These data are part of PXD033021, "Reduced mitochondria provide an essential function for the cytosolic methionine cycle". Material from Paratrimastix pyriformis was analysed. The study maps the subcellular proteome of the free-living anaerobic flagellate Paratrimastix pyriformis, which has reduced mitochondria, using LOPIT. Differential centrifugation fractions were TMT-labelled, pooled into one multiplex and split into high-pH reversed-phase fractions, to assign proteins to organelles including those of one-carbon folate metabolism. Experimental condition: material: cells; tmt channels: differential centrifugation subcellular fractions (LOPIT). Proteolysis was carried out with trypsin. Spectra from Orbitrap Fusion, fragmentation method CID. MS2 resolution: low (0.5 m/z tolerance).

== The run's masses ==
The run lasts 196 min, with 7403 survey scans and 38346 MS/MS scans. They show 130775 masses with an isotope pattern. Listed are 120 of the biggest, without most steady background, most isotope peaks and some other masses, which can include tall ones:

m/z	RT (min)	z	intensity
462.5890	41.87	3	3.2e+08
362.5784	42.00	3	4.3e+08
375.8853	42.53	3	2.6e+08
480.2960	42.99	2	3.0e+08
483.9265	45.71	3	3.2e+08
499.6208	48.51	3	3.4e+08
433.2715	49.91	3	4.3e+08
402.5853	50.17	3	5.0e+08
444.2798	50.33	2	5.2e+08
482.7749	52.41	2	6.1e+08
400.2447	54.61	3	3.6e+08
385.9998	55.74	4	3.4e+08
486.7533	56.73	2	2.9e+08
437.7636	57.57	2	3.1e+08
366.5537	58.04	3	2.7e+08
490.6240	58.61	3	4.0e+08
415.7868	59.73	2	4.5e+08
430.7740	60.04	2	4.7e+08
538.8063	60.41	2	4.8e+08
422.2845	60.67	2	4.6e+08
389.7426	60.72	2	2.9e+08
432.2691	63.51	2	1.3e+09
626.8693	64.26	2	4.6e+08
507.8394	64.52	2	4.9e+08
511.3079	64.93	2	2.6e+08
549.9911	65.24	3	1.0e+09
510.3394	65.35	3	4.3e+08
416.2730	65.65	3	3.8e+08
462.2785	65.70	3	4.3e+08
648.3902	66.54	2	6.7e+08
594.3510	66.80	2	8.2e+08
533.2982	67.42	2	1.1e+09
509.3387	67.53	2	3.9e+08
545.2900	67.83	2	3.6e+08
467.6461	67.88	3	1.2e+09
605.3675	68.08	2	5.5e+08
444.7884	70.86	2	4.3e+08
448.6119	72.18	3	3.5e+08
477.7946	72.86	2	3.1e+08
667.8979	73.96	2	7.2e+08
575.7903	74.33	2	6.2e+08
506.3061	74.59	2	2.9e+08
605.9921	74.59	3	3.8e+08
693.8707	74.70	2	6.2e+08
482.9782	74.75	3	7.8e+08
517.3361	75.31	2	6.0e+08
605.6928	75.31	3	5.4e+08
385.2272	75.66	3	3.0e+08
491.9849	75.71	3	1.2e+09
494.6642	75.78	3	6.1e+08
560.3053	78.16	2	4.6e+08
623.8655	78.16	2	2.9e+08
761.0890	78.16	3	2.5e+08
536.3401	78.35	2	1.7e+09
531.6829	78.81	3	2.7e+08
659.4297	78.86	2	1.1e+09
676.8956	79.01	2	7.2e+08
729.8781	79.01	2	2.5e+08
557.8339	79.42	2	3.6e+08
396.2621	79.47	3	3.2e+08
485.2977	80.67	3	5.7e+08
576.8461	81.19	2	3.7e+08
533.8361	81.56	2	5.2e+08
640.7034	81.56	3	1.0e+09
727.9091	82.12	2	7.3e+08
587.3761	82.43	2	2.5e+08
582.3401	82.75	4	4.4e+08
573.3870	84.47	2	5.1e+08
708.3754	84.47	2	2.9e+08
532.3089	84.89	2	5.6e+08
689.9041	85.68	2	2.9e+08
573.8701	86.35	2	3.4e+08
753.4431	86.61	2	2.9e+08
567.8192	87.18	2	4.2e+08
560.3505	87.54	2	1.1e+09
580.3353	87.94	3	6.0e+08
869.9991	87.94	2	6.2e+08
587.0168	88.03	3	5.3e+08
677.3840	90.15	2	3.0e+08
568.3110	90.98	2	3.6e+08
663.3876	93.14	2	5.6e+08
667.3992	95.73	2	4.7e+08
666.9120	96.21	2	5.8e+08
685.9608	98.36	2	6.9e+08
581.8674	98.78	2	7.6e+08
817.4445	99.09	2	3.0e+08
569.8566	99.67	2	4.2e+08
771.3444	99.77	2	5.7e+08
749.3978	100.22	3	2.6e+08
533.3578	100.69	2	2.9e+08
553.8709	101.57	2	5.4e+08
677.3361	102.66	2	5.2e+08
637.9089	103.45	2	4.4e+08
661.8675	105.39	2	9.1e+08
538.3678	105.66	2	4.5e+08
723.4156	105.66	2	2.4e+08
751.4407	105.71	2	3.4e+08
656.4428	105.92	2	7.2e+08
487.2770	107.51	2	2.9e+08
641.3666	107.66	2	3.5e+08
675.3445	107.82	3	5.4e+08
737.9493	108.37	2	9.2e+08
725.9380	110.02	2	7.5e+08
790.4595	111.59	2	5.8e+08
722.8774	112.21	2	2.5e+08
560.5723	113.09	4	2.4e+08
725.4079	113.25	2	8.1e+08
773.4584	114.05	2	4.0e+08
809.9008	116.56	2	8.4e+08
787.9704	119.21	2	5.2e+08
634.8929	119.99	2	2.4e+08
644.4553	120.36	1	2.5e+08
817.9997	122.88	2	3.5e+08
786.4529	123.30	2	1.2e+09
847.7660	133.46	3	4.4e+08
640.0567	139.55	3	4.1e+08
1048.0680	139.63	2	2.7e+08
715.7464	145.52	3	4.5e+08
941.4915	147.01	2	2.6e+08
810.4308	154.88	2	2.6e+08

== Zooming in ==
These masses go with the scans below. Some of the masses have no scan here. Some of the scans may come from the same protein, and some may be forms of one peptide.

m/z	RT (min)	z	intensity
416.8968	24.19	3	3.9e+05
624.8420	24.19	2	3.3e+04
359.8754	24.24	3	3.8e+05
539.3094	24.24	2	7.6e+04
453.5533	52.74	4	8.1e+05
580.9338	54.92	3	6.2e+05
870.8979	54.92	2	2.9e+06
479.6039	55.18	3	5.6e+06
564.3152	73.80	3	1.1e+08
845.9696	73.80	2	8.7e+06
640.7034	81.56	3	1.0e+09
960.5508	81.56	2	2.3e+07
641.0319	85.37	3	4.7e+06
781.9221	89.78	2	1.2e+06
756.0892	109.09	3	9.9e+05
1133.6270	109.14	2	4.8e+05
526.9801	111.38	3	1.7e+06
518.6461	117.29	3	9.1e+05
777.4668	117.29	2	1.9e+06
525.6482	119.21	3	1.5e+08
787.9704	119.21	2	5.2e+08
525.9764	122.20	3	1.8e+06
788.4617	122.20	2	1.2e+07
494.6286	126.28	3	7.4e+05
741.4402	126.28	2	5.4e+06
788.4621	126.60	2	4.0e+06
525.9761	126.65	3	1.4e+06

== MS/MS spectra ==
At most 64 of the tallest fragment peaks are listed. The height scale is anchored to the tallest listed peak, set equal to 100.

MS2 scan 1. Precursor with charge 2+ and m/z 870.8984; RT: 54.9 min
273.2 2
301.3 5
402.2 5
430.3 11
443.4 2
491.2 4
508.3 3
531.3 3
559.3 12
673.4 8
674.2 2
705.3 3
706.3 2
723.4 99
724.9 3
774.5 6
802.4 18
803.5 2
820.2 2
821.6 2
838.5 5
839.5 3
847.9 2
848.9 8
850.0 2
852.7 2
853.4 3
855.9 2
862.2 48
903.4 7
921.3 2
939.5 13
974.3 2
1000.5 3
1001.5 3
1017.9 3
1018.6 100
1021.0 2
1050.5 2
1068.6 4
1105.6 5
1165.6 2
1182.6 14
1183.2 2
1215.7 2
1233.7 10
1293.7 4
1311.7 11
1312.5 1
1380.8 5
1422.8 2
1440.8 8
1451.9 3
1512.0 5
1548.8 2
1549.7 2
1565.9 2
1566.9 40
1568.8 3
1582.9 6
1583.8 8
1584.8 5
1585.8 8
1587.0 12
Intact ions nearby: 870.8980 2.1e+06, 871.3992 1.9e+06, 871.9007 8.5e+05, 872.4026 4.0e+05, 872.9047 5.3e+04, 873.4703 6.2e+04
Interpreted peaks: y4 at 508.3, y6 +SQ at 723.4, y7 +D at 838.5, y8 +T at 939.5, y9 +E at 1068.6, y10 +N at 1182.6, y11 +E at 1311.7, y12 +E at 1440.8, b1 +[+229.1629]-A at 301.3, b2 +E at 430.3, b3 +E at 559.3, b4 +N at 673.4, b5 +E at 802.4, b6 +T at 903.4, b7 +D at 1018.6, b8 +S at 1105.6, b9 +Q at 1233.7, b10 +F at 1380.8, b11 +A at 1451.9, b12 +D at 1566.9, y4-NH3 at 491.2, y6-H2O at 705.3, y9-H2O at 1050.5, y10-NH3 at 1165.6, y11-H2O at 1293.7, b7-H2O at 1000.5, b9-H2O at 1215.7, b12-H2O at 1548.8, b12-NH3 at 1549.7, a3 at 531.3, a5 at 774.5, precursor-H2O(2+) at 862.2, b4 M+1 at 674.2, b5 M+1 at 803.5, y7 M+1 at 839.5, y11 M+1 at 1312.5
Leading candidate: [+229.1629]-AEENETDSQFADR
Match confidence: very high

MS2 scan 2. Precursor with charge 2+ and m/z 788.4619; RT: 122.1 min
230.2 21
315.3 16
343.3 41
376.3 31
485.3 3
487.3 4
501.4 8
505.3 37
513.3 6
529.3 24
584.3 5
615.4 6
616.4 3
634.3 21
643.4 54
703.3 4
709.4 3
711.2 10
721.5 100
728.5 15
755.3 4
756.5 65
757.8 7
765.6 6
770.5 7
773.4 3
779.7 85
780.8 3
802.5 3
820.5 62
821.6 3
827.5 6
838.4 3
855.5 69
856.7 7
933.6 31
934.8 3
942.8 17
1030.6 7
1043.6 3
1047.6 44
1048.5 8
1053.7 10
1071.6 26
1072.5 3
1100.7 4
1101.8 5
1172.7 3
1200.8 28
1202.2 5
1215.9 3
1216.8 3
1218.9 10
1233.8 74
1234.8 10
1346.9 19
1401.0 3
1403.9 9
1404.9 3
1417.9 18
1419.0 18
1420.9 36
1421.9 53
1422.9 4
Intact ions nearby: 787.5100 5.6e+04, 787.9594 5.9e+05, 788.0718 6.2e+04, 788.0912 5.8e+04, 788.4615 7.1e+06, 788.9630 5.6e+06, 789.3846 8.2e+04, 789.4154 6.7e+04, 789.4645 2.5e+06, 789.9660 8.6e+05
Interpreted peaks: y1 +K[+229.1629] at 376.3, y2 +Q[+0.9840] at 505.3, y3 +E at 634.3, y4 +S at 721.5, y5 +V at 820.5, y6 +L at 933.6, y7 +N at 1047.6, y8 +W at 1233.8, b1 +[+229.1629]-L at 343.3, b2 +W at 529.3, b3 +N at 643.4, b4 +L at 756.5, b5 +V at 855.5, b6 +S at 942.8, b7 +E at 1071.6, b8 +Q[+0.9840] at 1200.8, y2-H2O at 487.3, y4-H2O at 703.3, y5-H2O at 802.5, y7-NH3 at 1030.6, b7-H2O at 1053.7, a1 at 315.3, a2 at 501.4, a3 at 615.4, a4 at 728.5, a5 at 827.5, a7 at 1043.6, a8 at 1172.7, precursor-H2O(2+) at 779.7, y5 M+1 at 821.6, b5 M+1 at 856.7, y7 M+1 at 1048.5, b7 M+1 at 1072.5, y8 M+1 at 1234.8
Leading candidate: [+229.1629]-LWNLVSEQ[+0.9840]K[+229.1629]
Match confidence: very high

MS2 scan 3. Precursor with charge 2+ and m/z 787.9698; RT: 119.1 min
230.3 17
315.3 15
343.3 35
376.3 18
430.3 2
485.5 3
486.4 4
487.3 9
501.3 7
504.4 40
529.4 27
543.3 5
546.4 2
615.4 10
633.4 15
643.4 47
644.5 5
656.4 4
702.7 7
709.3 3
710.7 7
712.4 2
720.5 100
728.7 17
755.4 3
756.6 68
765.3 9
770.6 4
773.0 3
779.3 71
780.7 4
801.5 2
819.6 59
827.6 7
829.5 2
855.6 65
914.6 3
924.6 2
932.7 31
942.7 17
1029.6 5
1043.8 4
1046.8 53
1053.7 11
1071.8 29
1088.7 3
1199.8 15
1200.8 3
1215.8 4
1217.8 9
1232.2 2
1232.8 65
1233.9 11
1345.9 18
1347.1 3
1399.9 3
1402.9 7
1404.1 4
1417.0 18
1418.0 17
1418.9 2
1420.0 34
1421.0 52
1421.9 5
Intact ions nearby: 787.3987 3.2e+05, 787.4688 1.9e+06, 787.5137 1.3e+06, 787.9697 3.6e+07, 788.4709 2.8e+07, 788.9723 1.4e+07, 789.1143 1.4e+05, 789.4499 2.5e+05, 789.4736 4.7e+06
Relative to scan 2, this peptide measures about 0.98 Da lighter. Shared peaks include that scan's b1, b2, b3, b4, b5, b6, b7 and y1.
Interpreted peaks: y1 +K[+229.1629] at 376.3, y2 +Q at 504.4, y3 +E at 633.4, y4 +S at 720.5, y5 +V at 819.6, y6 +L at 932.7, y7 +N at 1046.8, y8 +W at 1232.8, b1 +[+229.1629]-L at 343.3, b2 +W at 529.4, b3 +N at 643.4, b4 +L at 756.6, b5 +V at 855.6, b6 +S at 942.7, b7 +E at 1071.8, b8 +Q at 1199.8, y2-H2O at 486.4, y2-NH3 at 487.3, y4-H2O at 702.7, y5-H2O at 801.5, y7-NH3 at 1029.6, y8-NH3 at 1215.8, b6-H2O at 924.6, b7-H2O at 1053.7, a1 at 315.3, a2 at 501.3, a5 at 827.6, a7 at 1043.8, a3 or y3-H2O at 615.4, precursor-H2O(2+) at 779.3, b3 M+1 at 644.5, b8 M+1 at 1200.8, y8 M+1 at 1233.9
Leading candidate: [+229.1629]-LWNLVSEQK[+229.1629]
Match confidence: very high

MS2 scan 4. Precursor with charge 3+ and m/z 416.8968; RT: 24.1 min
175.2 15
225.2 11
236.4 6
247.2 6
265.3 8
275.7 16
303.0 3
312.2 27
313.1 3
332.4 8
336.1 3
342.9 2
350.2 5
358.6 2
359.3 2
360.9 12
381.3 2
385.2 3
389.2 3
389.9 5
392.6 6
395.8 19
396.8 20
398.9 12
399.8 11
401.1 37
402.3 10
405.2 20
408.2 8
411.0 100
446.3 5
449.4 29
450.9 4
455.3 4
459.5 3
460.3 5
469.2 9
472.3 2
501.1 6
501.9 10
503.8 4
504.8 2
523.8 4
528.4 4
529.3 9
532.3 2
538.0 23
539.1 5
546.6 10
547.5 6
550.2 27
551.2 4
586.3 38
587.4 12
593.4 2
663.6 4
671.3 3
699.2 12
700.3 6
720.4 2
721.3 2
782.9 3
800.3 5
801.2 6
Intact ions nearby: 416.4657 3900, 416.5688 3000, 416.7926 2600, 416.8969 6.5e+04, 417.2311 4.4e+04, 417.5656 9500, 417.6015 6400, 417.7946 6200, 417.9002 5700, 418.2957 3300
Interpreted peaks: y1 +R at 175.2, y2 +H at 312.2, y3 +H at 449.4, y3(2+) at 225.2, y4 +T at 550.2, y4(2+) at 275.7, y6 +GL at 720.4, y6(2+) at 360.9, y7(2+) +G at 389.2, b3 +[+229.1629]-GNA at 472.3, b4 +G at 529.3, b5 +G at 586.3, b6 +L at 699.2, b8(2+) +TH at 469.2, b9(2+) +H at 538.0, y4-H2O at 532.3, b2 or b7(2+) at 401.1, precursor-H2O(3+) at 411.0, y4 M+1 at 551.2, b5 M+1 at 587.4, b6 M+1 at 700.3
Leading candidate: [+229.1629]-GNAGGLTHHR
Match confidence: very high

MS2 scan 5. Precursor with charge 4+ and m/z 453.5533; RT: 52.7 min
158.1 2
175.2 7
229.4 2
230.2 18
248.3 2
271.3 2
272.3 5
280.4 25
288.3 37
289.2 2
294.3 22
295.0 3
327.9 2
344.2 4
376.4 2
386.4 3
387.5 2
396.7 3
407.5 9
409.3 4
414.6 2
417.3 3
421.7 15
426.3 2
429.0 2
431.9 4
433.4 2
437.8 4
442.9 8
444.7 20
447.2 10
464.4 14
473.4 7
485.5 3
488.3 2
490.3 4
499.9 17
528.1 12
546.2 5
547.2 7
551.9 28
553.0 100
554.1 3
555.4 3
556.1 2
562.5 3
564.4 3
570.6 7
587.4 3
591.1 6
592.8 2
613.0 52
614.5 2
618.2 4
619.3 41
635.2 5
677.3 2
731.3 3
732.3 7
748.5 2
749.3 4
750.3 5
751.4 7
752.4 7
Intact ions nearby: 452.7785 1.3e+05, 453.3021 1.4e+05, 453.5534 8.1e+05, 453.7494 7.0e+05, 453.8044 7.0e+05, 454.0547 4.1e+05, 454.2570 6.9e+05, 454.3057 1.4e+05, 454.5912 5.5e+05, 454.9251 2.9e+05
Interpreted peaks: y1 +K[+229.1629] at 376.4, y2 +P at 473.4, y4(2+) +PK[+229.1629] at 464.4, y5(2+) +A at 499.9, y6(2+) +E at 564.4, y7(2+) +P at 613.0, b1 +[+229.1629]-K[+229.1629] at 587.4, b1(2+) at 294.3, b3(2+) +PE at 407.5, b4(2+) +A at 442.9, b6(3+) +PK[+229.1629] at 447.2
Leading candidate: [+229.1629]-K[+229.1629]PEAPK[+229.1629]PK[+229.1629]
Match confidence: very high

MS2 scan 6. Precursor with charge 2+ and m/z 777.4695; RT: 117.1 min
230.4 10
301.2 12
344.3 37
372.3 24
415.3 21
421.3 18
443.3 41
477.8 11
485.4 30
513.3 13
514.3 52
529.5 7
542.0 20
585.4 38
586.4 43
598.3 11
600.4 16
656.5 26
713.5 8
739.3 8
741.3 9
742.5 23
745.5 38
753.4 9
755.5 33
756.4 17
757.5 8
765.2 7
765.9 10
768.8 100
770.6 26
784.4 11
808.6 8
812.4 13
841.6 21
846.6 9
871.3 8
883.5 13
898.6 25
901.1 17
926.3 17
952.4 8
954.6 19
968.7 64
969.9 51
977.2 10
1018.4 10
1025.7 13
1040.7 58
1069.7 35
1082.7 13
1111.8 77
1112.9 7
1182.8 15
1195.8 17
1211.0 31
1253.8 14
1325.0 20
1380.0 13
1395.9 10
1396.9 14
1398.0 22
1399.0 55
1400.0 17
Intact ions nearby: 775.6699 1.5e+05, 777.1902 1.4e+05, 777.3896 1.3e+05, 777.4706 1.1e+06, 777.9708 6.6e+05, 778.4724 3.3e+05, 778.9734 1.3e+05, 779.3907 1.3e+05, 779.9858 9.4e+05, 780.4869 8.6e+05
Interpreted peaks: y5 at 529.5, y6 +A at 600.4, y7 +L at 713.5, y8 +G at 770.6, y9 +Q at 898.6, y10(2+) +A at 485.4, y11 +A at 1040.7, y12 +A at 1111.8, b1 +[+229.1629]-N at 344.3, b2 +V at 443.3, b3 +A at 514.3, b4 +A at 585.4, b5 +A at 656.5, b6 +Q at 784.4, b7 +G at 841.6, b8 +L at 954.6, b9 +A at 1025.7, b10 +G at 1082.7, b11 +L at 1195.8, b13 +LA at 1380.0, a2 at 415.3, precursor-H2O(2+) at 768.8, y12 M+1 at 1112.9
Leading candidate: [+229.1629]-NVAAAQGLAGLLAR
Match confidence: very high

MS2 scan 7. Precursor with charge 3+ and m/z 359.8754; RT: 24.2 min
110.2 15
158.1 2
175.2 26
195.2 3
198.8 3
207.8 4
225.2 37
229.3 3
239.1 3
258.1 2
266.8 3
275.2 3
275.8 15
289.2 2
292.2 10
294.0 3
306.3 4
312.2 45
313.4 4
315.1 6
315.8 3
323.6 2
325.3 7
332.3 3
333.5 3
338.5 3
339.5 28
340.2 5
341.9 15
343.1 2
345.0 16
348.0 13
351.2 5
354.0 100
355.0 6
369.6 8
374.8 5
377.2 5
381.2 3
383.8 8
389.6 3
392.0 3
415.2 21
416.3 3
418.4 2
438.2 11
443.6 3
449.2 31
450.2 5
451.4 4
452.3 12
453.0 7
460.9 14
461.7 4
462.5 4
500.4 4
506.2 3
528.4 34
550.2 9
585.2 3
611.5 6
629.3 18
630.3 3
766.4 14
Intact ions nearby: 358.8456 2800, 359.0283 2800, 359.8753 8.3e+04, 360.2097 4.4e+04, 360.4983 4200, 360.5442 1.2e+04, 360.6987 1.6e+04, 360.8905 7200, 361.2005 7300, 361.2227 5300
Relative to scan 4, the neutral mass is about 171.06 Da lighter. The peaks in common include scan 4's y1, y2, y3, y3(2+), y4 and y4(2+). Shifted by that mass, divided by the ion's charge: that scan's b5 to 415.2 (b3 here), b6 to 528.4 (b4 here), b8(2+) to 383.8 (b6(2+) here), b9(2+) to 452.3 (b7(2+) here).
Interpreted peaks: y1 +R at 175.2, y2 +H at 312.2, y3 +H at 449.2, y3(2+) at 225.2, y4 +T at 550.2, y4(2+) at 275.8, y5(2+) +L at 332.3, b3 +[+229.1629]-AGG at 415.2, b4 +L at 528.4, b5 +T at 629.3, b6 +H at 766.4, b6(2+) at 383.8, b7(2+) +H at 452.3, y1-NH3 at 158.1, precursor-H2O(3+) at 354.0, immonium H at 110.2, b3 M+1 at 416.3, y3 M+1 at 450.2, b5 M+1 at 630.3
Leading candidate: [+229.1629]-AGGLTHHR
Match confidence: very high

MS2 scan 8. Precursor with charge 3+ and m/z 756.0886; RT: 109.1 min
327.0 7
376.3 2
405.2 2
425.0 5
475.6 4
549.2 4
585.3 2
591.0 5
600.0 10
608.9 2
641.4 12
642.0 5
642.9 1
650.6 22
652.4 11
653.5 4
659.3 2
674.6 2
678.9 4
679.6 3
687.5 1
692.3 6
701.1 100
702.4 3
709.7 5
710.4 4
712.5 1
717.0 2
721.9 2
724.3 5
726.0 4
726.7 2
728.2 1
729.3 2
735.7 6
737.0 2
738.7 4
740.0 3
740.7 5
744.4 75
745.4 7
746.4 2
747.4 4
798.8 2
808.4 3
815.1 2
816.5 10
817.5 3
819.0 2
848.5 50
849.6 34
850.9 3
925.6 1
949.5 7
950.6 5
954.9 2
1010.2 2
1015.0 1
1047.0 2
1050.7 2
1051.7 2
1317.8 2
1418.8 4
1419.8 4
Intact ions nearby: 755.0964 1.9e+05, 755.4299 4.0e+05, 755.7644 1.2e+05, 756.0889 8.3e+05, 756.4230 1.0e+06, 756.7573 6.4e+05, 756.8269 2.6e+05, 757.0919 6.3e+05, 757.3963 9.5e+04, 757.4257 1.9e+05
Interpreted peaks: y6 at 652.4, y8 +PV at 848.5, y9 +T at 949.5, y10 +T at 1050.7, y14(2+) at 726.0, b6 at 816.5, b11(2+) at 659.3, b12 +T at 1418.8, b10-H2O(2+) at 600.0, b11-H2O(2+) at 650.6, b12-H2O(2+) at 701.1, y6 M+1 at 653.5, b6 M+1 at 817.5, y8 M+1 at 849.6, y9 M+1 at 950.6, y10 M+1 at 1051.7, b12 M+1 at 1419.8
Leading candidate: [+229.1629]-GEESLAPTTTTTPVPPVIAR
Match confidence: very high

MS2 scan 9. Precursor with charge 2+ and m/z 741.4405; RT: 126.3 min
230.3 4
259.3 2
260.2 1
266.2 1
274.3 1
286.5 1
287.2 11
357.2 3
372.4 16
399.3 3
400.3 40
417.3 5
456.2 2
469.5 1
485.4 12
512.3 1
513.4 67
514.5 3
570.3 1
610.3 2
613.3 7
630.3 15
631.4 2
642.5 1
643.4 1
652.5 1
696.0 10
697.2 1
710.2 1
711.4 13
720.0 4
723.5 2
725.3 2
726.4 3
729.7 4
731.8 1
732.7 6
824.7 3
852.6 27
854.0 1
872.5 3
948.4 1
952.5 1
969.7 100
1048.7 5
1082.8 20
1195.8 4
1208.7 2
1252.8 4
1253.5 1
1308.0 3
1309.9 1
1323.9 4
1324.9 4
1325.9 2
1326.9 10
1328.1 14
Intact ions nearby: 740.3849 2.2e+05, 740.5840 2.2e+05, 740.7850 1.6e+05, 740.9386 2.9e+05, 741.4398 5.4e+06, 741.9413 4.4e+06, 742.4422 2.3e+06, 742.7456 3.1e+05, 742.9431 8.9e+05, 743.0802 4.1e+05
Interpreted peaks: y2 +VR at 274.3, y5 +PVC[+57.0215] at 630.3, y7 +EI at 872.5, y8 +P at 969.7, y9 +L at 1082.8, y10 +L at 1195.8, b1 +[+229.1629]-G at 287.2, b2 +L at 400.3, b3 +L at 513.4, b4 +P at 610.3, b6 +EI at 852.6, b8 +PV at 1048.7, b9 +C[+57.0215] at 1208.7, b10 +V at 1308.0, y3-NH3 at 417.3, y5-NH3 at 613.3, y6-NH3 at 726.4, a1 at 259.3, a2 at 372.4, a3 at 485.4, a6 at 824.7, b3 M+1 at 514.5, y5 M+1 at 631.4
Leading candidate: [+229.1629]-GLLPEIPVC[+57.0215]VR
Match confidence: very high

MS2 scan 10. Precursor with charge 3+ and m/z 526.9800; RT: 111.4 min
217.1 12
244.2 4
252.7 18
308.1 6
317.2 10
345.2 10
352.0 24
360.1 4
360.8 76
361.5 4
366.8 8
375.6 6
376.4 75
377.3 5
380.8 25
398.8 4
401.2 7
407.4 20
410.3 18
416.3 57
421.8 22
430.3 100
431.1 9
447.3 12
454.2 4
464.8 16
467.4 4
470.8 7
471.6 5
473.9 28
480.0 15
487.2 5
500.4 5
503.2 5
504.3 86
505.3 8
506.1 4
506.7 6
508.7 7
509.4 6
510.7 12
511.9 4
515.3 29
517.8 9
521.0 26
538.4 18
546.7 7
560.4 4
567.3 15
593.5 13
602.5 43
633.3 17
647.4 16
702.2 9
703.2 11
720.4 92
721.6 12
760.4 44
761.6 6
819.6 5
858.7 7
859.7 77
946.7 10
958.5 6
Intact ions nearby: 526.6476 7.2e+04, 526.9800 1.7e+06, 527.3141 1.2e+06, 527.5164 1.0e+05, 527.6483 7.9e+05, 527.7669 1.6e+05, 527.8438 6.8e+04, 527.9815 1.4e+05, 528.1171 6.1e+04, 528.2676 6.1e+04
Against scan 3, the neutral mass is about 3.99 Da heavier. Shared peaks include that scan's y1, y2, y3 and y4. Moved by the same mass: that scan's b3 to 647.4, b4 to 760.4, b6 to 946.7.
Interpreted peaks: y1 +K[+229.1629] at 376.4, y2 +Q at 504.3, y2(2+) at 252.7, y3 +E at 633.3, y3(2+) at 317.2, y4 +S at 720.4, y4(2+) at 360.8, y5(2+) +V at 410.3, b3 +[+229.1629]-LW[+3.9949]N at 647.4, b4 +L at 760.4, b4(2+) at 380.8, b5(2+) +V at 430.3, b6 +S at 946.7, b6(2+) at 473.9, b7(2+) +E at 538.4, b8(2+) +Q at 602.5, b6-H2O(2+) at 464.8, b8-H2O(2+) at 593.5, precursor-H2O(3+) at 521.0, y1 M+1 at 377.3, b4 M+1 at 761.6
Leading candidate: [+229.1629]-LW[+3.9949]NLVSEQK[+229.1629]
Match confidence: high

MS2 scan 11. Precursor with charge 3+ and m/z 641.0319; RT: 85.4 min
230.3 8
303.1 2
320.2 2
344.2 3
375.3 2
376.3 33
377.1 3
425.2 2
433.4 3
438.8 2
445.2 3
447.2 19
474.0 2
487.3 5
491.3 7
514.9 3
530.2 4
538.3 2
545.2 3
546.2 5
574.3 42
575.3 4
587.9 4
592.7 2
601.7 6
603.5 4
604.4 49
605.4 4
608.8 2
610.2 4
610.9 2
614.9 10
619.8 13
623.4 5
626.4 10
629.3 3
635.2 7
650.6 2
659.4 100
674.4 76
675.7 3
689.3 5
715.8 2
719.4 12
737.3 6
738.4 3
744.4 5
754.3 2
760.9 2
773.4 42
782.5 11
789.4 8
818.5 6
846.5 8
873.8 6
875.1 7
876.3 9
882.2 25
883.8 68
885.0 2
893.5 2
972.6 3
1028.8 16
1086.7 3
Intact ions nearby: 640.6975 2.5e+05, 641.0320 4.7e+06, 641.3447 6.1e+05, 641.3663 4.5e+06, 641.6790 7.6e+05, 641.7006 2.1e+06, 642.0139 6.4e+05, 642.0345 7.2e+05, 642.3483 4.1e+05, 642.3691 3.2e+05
Interpreted peaks: y1 +K[+229.1629] at 376.3, y2 +D at 491.3, y3 +I at 604.4, y4 +N[+0.9840] at 719.4, y5 +V at 818.5, y7 +PI at 1028.8, y7(2+) at 514.9, y9(2+) +YR at 674.4, y11(2+) +TE at 789.4, b1 +[+229.1629]-N at 344.2, b2 +T at 445.2, b3 +E at 574.3, b4 +Y at 737.3, b5 +R at 893.5, b5(2+) at 447.2, b9(2+) at 659.4, b11(2+) +ID at 773.4, b5-NH3 at 876.3, a3 at 546.2, y1 M+1 at 377.1, b3 M+1 at 575.3, y3 M+1 at 605.4, b4 M+1 at 738.4
Leading candidate: [+229.1629]-NTEYRPIVN[+0.9840]IDK[+229.1629]
Match confidence: very high

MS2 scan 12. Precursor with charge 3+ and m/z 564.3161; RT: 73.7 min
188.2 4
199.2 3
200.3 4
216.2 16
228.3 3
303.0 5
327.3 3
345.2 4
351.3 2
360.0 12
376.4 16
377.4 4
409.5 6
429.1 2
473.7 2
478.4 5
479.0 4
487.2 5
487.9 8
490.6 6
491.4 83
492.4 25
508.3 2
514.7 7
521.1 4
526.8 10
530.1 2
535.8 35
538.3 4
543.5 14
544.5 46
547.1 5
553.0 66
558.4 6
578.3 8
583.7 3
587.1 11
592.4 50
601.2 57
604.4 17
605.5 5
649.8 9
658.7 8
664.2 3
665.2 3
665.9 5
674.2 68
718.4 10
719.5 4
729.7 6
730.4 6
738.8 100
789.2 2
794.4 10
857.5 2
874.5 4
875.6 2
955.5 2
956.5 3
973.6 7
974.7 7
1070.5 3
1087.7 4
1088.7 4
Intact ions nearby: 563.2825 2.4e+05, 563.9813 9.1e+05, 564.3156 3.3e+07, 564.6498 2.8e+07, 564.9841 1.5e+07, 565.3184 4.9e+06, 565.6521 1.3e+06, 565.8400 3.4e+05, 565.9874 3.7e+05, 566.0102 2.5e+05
Against scan 11, the neutral mass is about 230.15 Da lighter. Shared peaks include scan 11's y1, y2, y3 and y9(2+). Shifted by that mass, divided by the ion's charge: that scan's b9(2+) to 544.5, b11(2+) to 658.7.
Interpreted peaks: y1 +K[+229.1629] at 376.4, y2 +D at 491.4, y3 +I at 604.4, y4 +N at 718.4, y4(2+) at 360.0, y8(2+) at 592.4, y9(2+) +Y at 674.2, y10(2+) +E at 738.8, y11(3+) +T at 526.8, b2 +NT at 216.2, b3 +E at 345.2, b4 +Y at 508.3, b7 +RPI at 874.5, b8 +V at 973.6, b9 +N at 1087.7, b9(2+) at 544.5, b10(2+) +I at 601.2, b11(2+) +D at 658.7, b2-NH3 at 199.2, b3-H2O at 327.3, b7-NH3 at 857.5, b8-NH3 at 956.5, b9-NH3 at 1070.5, a2 at 188.2, b11-H2O(2+) or b11-NH3(2+) at 649.8, y1 M+1 at 377.4, y2 M+1 at 492.4, y3 M+1 at 605.5, y4 M+1 at 719.5, b7 M+1 at 875.6
Leading candidate: NTEYRPIVNIDK[+229.1629]
Match confidence: very high

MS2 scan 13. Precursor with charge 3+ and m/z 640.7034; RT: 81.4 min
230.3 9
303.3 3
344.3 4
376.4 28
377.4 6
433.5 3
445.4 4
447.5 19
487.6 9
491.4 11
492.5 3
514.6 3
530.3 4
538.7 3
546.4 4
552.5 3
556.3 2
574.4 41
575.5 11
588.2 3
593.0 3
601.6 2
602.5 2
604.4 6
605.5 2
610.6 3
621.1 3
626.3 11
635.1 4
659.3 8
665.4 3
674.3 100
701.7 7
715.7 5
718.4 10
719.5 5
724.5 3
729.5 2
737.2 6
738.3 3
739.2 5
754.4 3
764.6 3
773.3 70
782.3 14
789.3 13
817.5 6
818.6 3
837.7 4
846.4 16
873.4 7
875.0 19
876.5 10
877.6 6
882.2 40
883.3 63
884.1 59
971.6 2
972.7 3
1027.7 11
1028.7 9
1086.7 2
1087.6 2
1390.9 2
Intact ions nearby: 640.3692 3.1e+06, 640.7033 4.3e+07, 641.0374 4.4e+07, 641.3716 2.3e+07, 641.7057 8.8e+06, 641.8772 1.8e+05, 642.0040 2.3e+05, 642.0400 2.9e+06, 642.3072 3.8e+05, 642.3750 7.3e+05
Compared with scan 12, this peptide measures about 229.16 Da heavier. Recurring here: scan 12's y1, y2, y3, y4 and y9(2+). Shifted by that mass, divided by the ion's charge: that scan's b2 to 445.4, b3 to 574.4, b9(2+) to 659.3, b11(2+) to 773.3.
Interpreted peaks: y1 +K[+229.1629] at 376.4, y2 +D at 491.4, y3 +I at 604.4, y4 +N at 718.4, y5 +V at 817.5, y7 +PI at 1027.7, y7(2+) at 514.6, y9(2+) +YR at 674.3, y11(2+) +TE at 789.3, b1 +[+229.1629]-N at 344.3, b2 +T at 445.4, b3 +E at 574.4, b5(2+) +YR at 447.5, b7(2+) +PI at 552.5, b9(2+) +VN at 659.3, b11(2+) +ID at 773.3, b3-H2O at 556.3, b5-NH3 at 876.5, b7-NH3 at 1086.7, a3 at 546.4, y1 M+1 at 377.4, y2 M+1 at 492.5, b3 M+1 at 575.5, y3 M+1 at 605.5, y5 M+1 at 818.6, b5-NH3 M+1 at 877.6
Leading candidate: [+229.1629]-NTEYRPIVNIDK[+229.1629]
Match confidence: very high

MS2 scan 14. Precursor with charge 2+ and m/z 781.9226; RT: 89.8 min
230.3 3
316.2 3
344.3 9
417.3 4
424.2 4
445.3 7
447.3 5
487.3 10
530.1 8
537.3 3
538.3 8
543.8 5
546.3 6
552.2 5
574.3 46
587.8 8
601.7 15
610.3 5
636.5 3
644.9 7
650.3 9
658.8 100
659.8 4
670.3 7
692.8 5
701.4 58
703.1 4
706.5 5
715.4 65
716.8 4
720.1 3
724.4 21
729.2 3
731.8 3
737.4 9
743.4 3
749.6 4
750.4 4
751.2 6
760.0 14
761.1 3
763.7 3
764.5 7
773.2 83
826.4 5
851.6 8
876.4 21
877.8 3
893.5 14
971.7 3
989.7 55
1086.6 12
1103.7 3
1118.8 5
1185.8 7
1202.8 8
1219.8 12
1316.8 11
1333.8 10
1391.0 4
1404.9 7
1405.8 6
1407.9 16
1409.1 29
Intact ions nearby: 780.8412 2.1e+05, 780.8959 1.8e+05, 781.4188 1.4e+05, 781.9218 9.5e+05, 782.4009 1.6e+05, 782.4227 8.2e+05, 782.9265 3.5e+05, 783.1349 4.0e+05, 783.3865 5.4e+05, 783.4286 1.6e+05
Against scan 13, this peptide measures about 357.26 Da lighter. Shared peaks include scan 13's b1, b2, b3 and b9(2+).
Interpreted peaks: y8 at 989.7, y9 +E at 1118.8, y10 +T at 1219.8, b1 +[+229.1629]-N at 344.3, b2 +T at 445.3, b3 +E at 574.3, b4 +Y at 737.4, b5 +R at 893.5, b7 +PI at 1103.7, b9 +VN at 1316.8, b9(2+) at 658.8, b10(2+) +I at 715.4, y8-H2O at 971.7, b5-NH3 at 876.4, b7-NH3 at 1086.6, b8-NH3 at 1185.8, a1 at 316.2, a2 at 417.3, a3 at 546.3, precursor-H2O(2+) at 773.2
Leading candidate: [+229.1629]-NTEYRPIVNID
Match confidence: very high

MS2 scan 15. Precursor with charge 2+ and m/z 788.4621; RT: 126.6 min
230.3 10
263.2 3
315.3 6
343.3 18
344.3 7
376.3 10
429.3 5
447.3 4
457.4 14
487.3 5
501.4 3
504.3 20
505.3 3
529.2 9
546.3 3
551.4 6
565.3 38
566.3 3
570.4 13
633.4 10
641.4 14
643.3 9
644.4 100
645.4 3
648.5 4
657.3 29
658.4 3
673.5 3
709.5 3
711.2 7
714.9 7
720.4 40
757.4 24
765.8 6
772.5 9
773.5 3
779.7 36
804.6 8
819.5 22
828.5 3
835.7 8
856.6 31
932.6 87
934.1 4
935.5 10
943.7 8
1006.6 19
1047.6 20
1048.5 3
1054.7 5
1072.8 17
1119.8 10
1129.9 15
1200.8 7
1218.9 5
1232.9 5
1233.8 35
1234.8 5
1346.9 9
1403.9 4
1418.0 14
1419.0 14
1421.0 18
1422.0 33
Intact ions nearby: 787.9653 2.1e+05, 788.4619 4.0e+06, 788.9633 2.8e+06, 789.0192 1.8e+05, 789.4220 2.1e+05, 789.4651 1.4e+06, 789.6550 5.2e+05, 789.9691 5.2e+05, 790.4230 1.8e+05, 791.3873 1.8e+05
Same precursor as scan 2, but 5 min later. A modification may sit on another residue here, which would move the fragments between the two sites. Recurring here: that scan's b1, b2, b8, y1, y7 and y8.
Interpreted peaks: y1 +K[+229.1629] at 376.3, y2 +Q at 504.3, y3 +E at 633.4, y4 +S at 720.4, y5 +V at 819.5, y6 +L at 932.6, y7 +N[+0.9840] at 1047.6, y8 +W at 1233.8, b1 +[+229.1629]-L at 343.3, b2 +W at 529.2, b3 +N[+0.9840] at 644.4, b4 +L at 757.4, b5 +V at 856.6, b6 +S at 943.7, b7 +E at 1072.8, b8 +Q at 1200.8, y2-NH3 at 487.3, b7-H2O at 1054.7, a1 at 315.3, a2 at 501.4, a5 at 828.5, precursor-H2O(2+) at 779.7, y2 M+1 at 505.3, b3 M+1 at 645.4, y7 M+1 at 1048.5, y8 M+1 at 1234.8
Leading candidate: [+229.1629]-LWN[+0.9840]LVSEQK[+229.1629]
Match confidence: very high

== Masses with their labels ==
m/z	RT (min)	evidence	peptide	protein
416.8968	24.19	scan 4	[+229.1629]-GNAGGLTHHR	Large ribosomal subunit protein uL15 (A0ABQ8UV06)
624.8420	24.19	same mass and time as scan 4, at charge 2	[+229.1629]-GNAGGLTHHR	Large ribosomal subunit protein uL15 (A0ABQ8UV06)
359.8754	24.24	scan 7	[+229.1629]-AGGLTHHR	Large ribosomal subunit protein uL15 (A0ABQ8UV06)
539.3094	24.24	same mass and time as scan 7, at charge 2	[+229.1629]-AGGLTHHR	Large ribosomal subunit protein uL15 (A0ABQ8UV06)
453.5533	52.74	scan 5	[+229.1629]-K[+229.1629]PEAPK[+229.1629]PK[+229.1629]	Large ribosomal subunit protein uL15 (A0ABQ8UV06)
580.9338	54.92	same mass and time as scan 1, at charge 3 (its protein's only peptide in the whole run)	[+229.1629]-AEENETDSQFADR	Phospholipid/glycerol acyltransferase domain-containing protein (A0ABQ8US52) (rests on one peptide)
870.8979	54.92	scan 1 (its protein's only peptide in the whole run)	[+229.1629]-AEENETDSQFADR	Phospholipid/glycerol acyltransferase domain-containing protein (A0ABQ8US52) (rests on one peptide)
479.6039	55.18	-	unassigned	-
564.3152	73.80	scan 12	NTEYRPIVNIDK[+229.1629]	Large ribosomal subunit protein uL15 (A0ABQ8UV06)
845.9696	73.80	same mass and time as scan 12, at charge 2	NTEYRPIVNIDK[+229.1629]	Large ribosomal subunit protein uL15 (A0ABQ8UV06)
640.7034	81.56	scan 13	[+229.1629]-NTEYRPIVNIDK[+229.1629]	Large ribosomal subunit protein uL15 (A0ABQ8UV06)
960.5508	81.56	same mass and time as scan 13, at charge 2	[+229.1629]-NTEYRPIVNIDK[+229.1629]	Large ribosomal subunit protein uL15 (A0ABQ8UV06)
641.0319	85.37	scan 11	[+229.1629]-NTEYRPIVN[+0.9840]IDK[+229.1629]	Large ribosomal subunit protein uL15 (A0ABQ8UV06)
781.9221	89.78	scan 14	[+229.1629]-NTEYRPIVNID	Large ribosomal subunit protein uL15 (A0ABQ8UV06)
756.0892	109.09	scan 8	[+229.1629]-GEESLAPTTTTTPVPPVIAR	Uncharacterized protein (A0ABQ8UEF6)
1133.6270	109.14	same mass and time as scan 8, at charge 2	[+229.1629]-GEESLAPTTTTTPVPPVIAR	Uncharacterized protein (A0ABQ8UEF6)
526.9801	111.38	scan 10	[+229.1629]-LW[+3.9949]NLVSEQK[+229.1629]	Large ribosomal subunit protein uL15 (A0ABQ8UV06)
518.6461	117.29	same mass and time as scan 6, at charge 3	[+229.1629]-NVAAAQGLAGLLAR	Uncharacterized protein (A0ABQ8UEF6)
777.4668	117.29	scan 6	[+229.1629]-NVAAAQGLAGLLAR	Uncharacterized protein (A0ABQ8UEF6)
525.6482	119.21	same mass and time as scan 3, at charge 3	[+229.1629]-LWNLVSEQK[+229.1629]	Large ribosomal subunit protein uL15 (A0ABQ8UV06)
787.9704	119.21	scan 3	[+229.1629]-LWNLVSEQK[+229.1629]	Large ribosomal subunit protein uL15 (A0ABQ8UV06)
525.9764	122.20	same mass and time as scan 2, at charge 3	[+229.1629]-LWNLVSEQ[+0.9840]K[+229.1629]	Large ribosomal subunit protein uL15 (A0ABQ8UV06)
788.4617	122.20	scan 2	[+229.1629]-LWNLVSEQ[+0.9840]K[+229.1629]	Large ribosomal subunit protein uL15 (A0ABQ8UV06)
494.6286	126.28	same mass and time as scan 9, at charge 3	[+229.1629]-GLLPEIPVC[+57.0215]VR	Large ribosomal subunit protein uL15 (A0ABQ8UV06)
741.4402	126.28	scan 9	[+229.1629]-GLLPEIPVC[+57.0215]VR	Large ribosomal subunit protein uL15 (A0ABQ8UV06)
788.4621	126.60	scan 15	[+229.1629]-LWN[+0.9840]LVSEQK[+229.1629]	Large ribosomal subunit protein uL15 (A0ABQ8UV06)
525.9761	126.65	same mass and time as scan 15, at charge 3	[+229.1629]-LWN[+0.9840]LVSEQK[+229.1629]	Large ribosomal subunit protein uL15 (A0ABQ8UV06)

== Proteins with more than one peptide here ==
- Scans 2, 3, 4, 5, 7, 9, 10, 11, 12, 13, 14 and 15: 7 peptides of Large ribosomal subunit protein uL15 (PAPYR_1399, A0ABQ8UV06). These scans cover residues 189-198, 222-242, 268-278 and 303-310 of its 315 residues.
- Scans 6 and 8: 2 peptides of Uncharacterized protein (PAPYR_9259, A0ABQ8UEF6). These scans cover residues 163-176 and 202-221 of its 423 residues.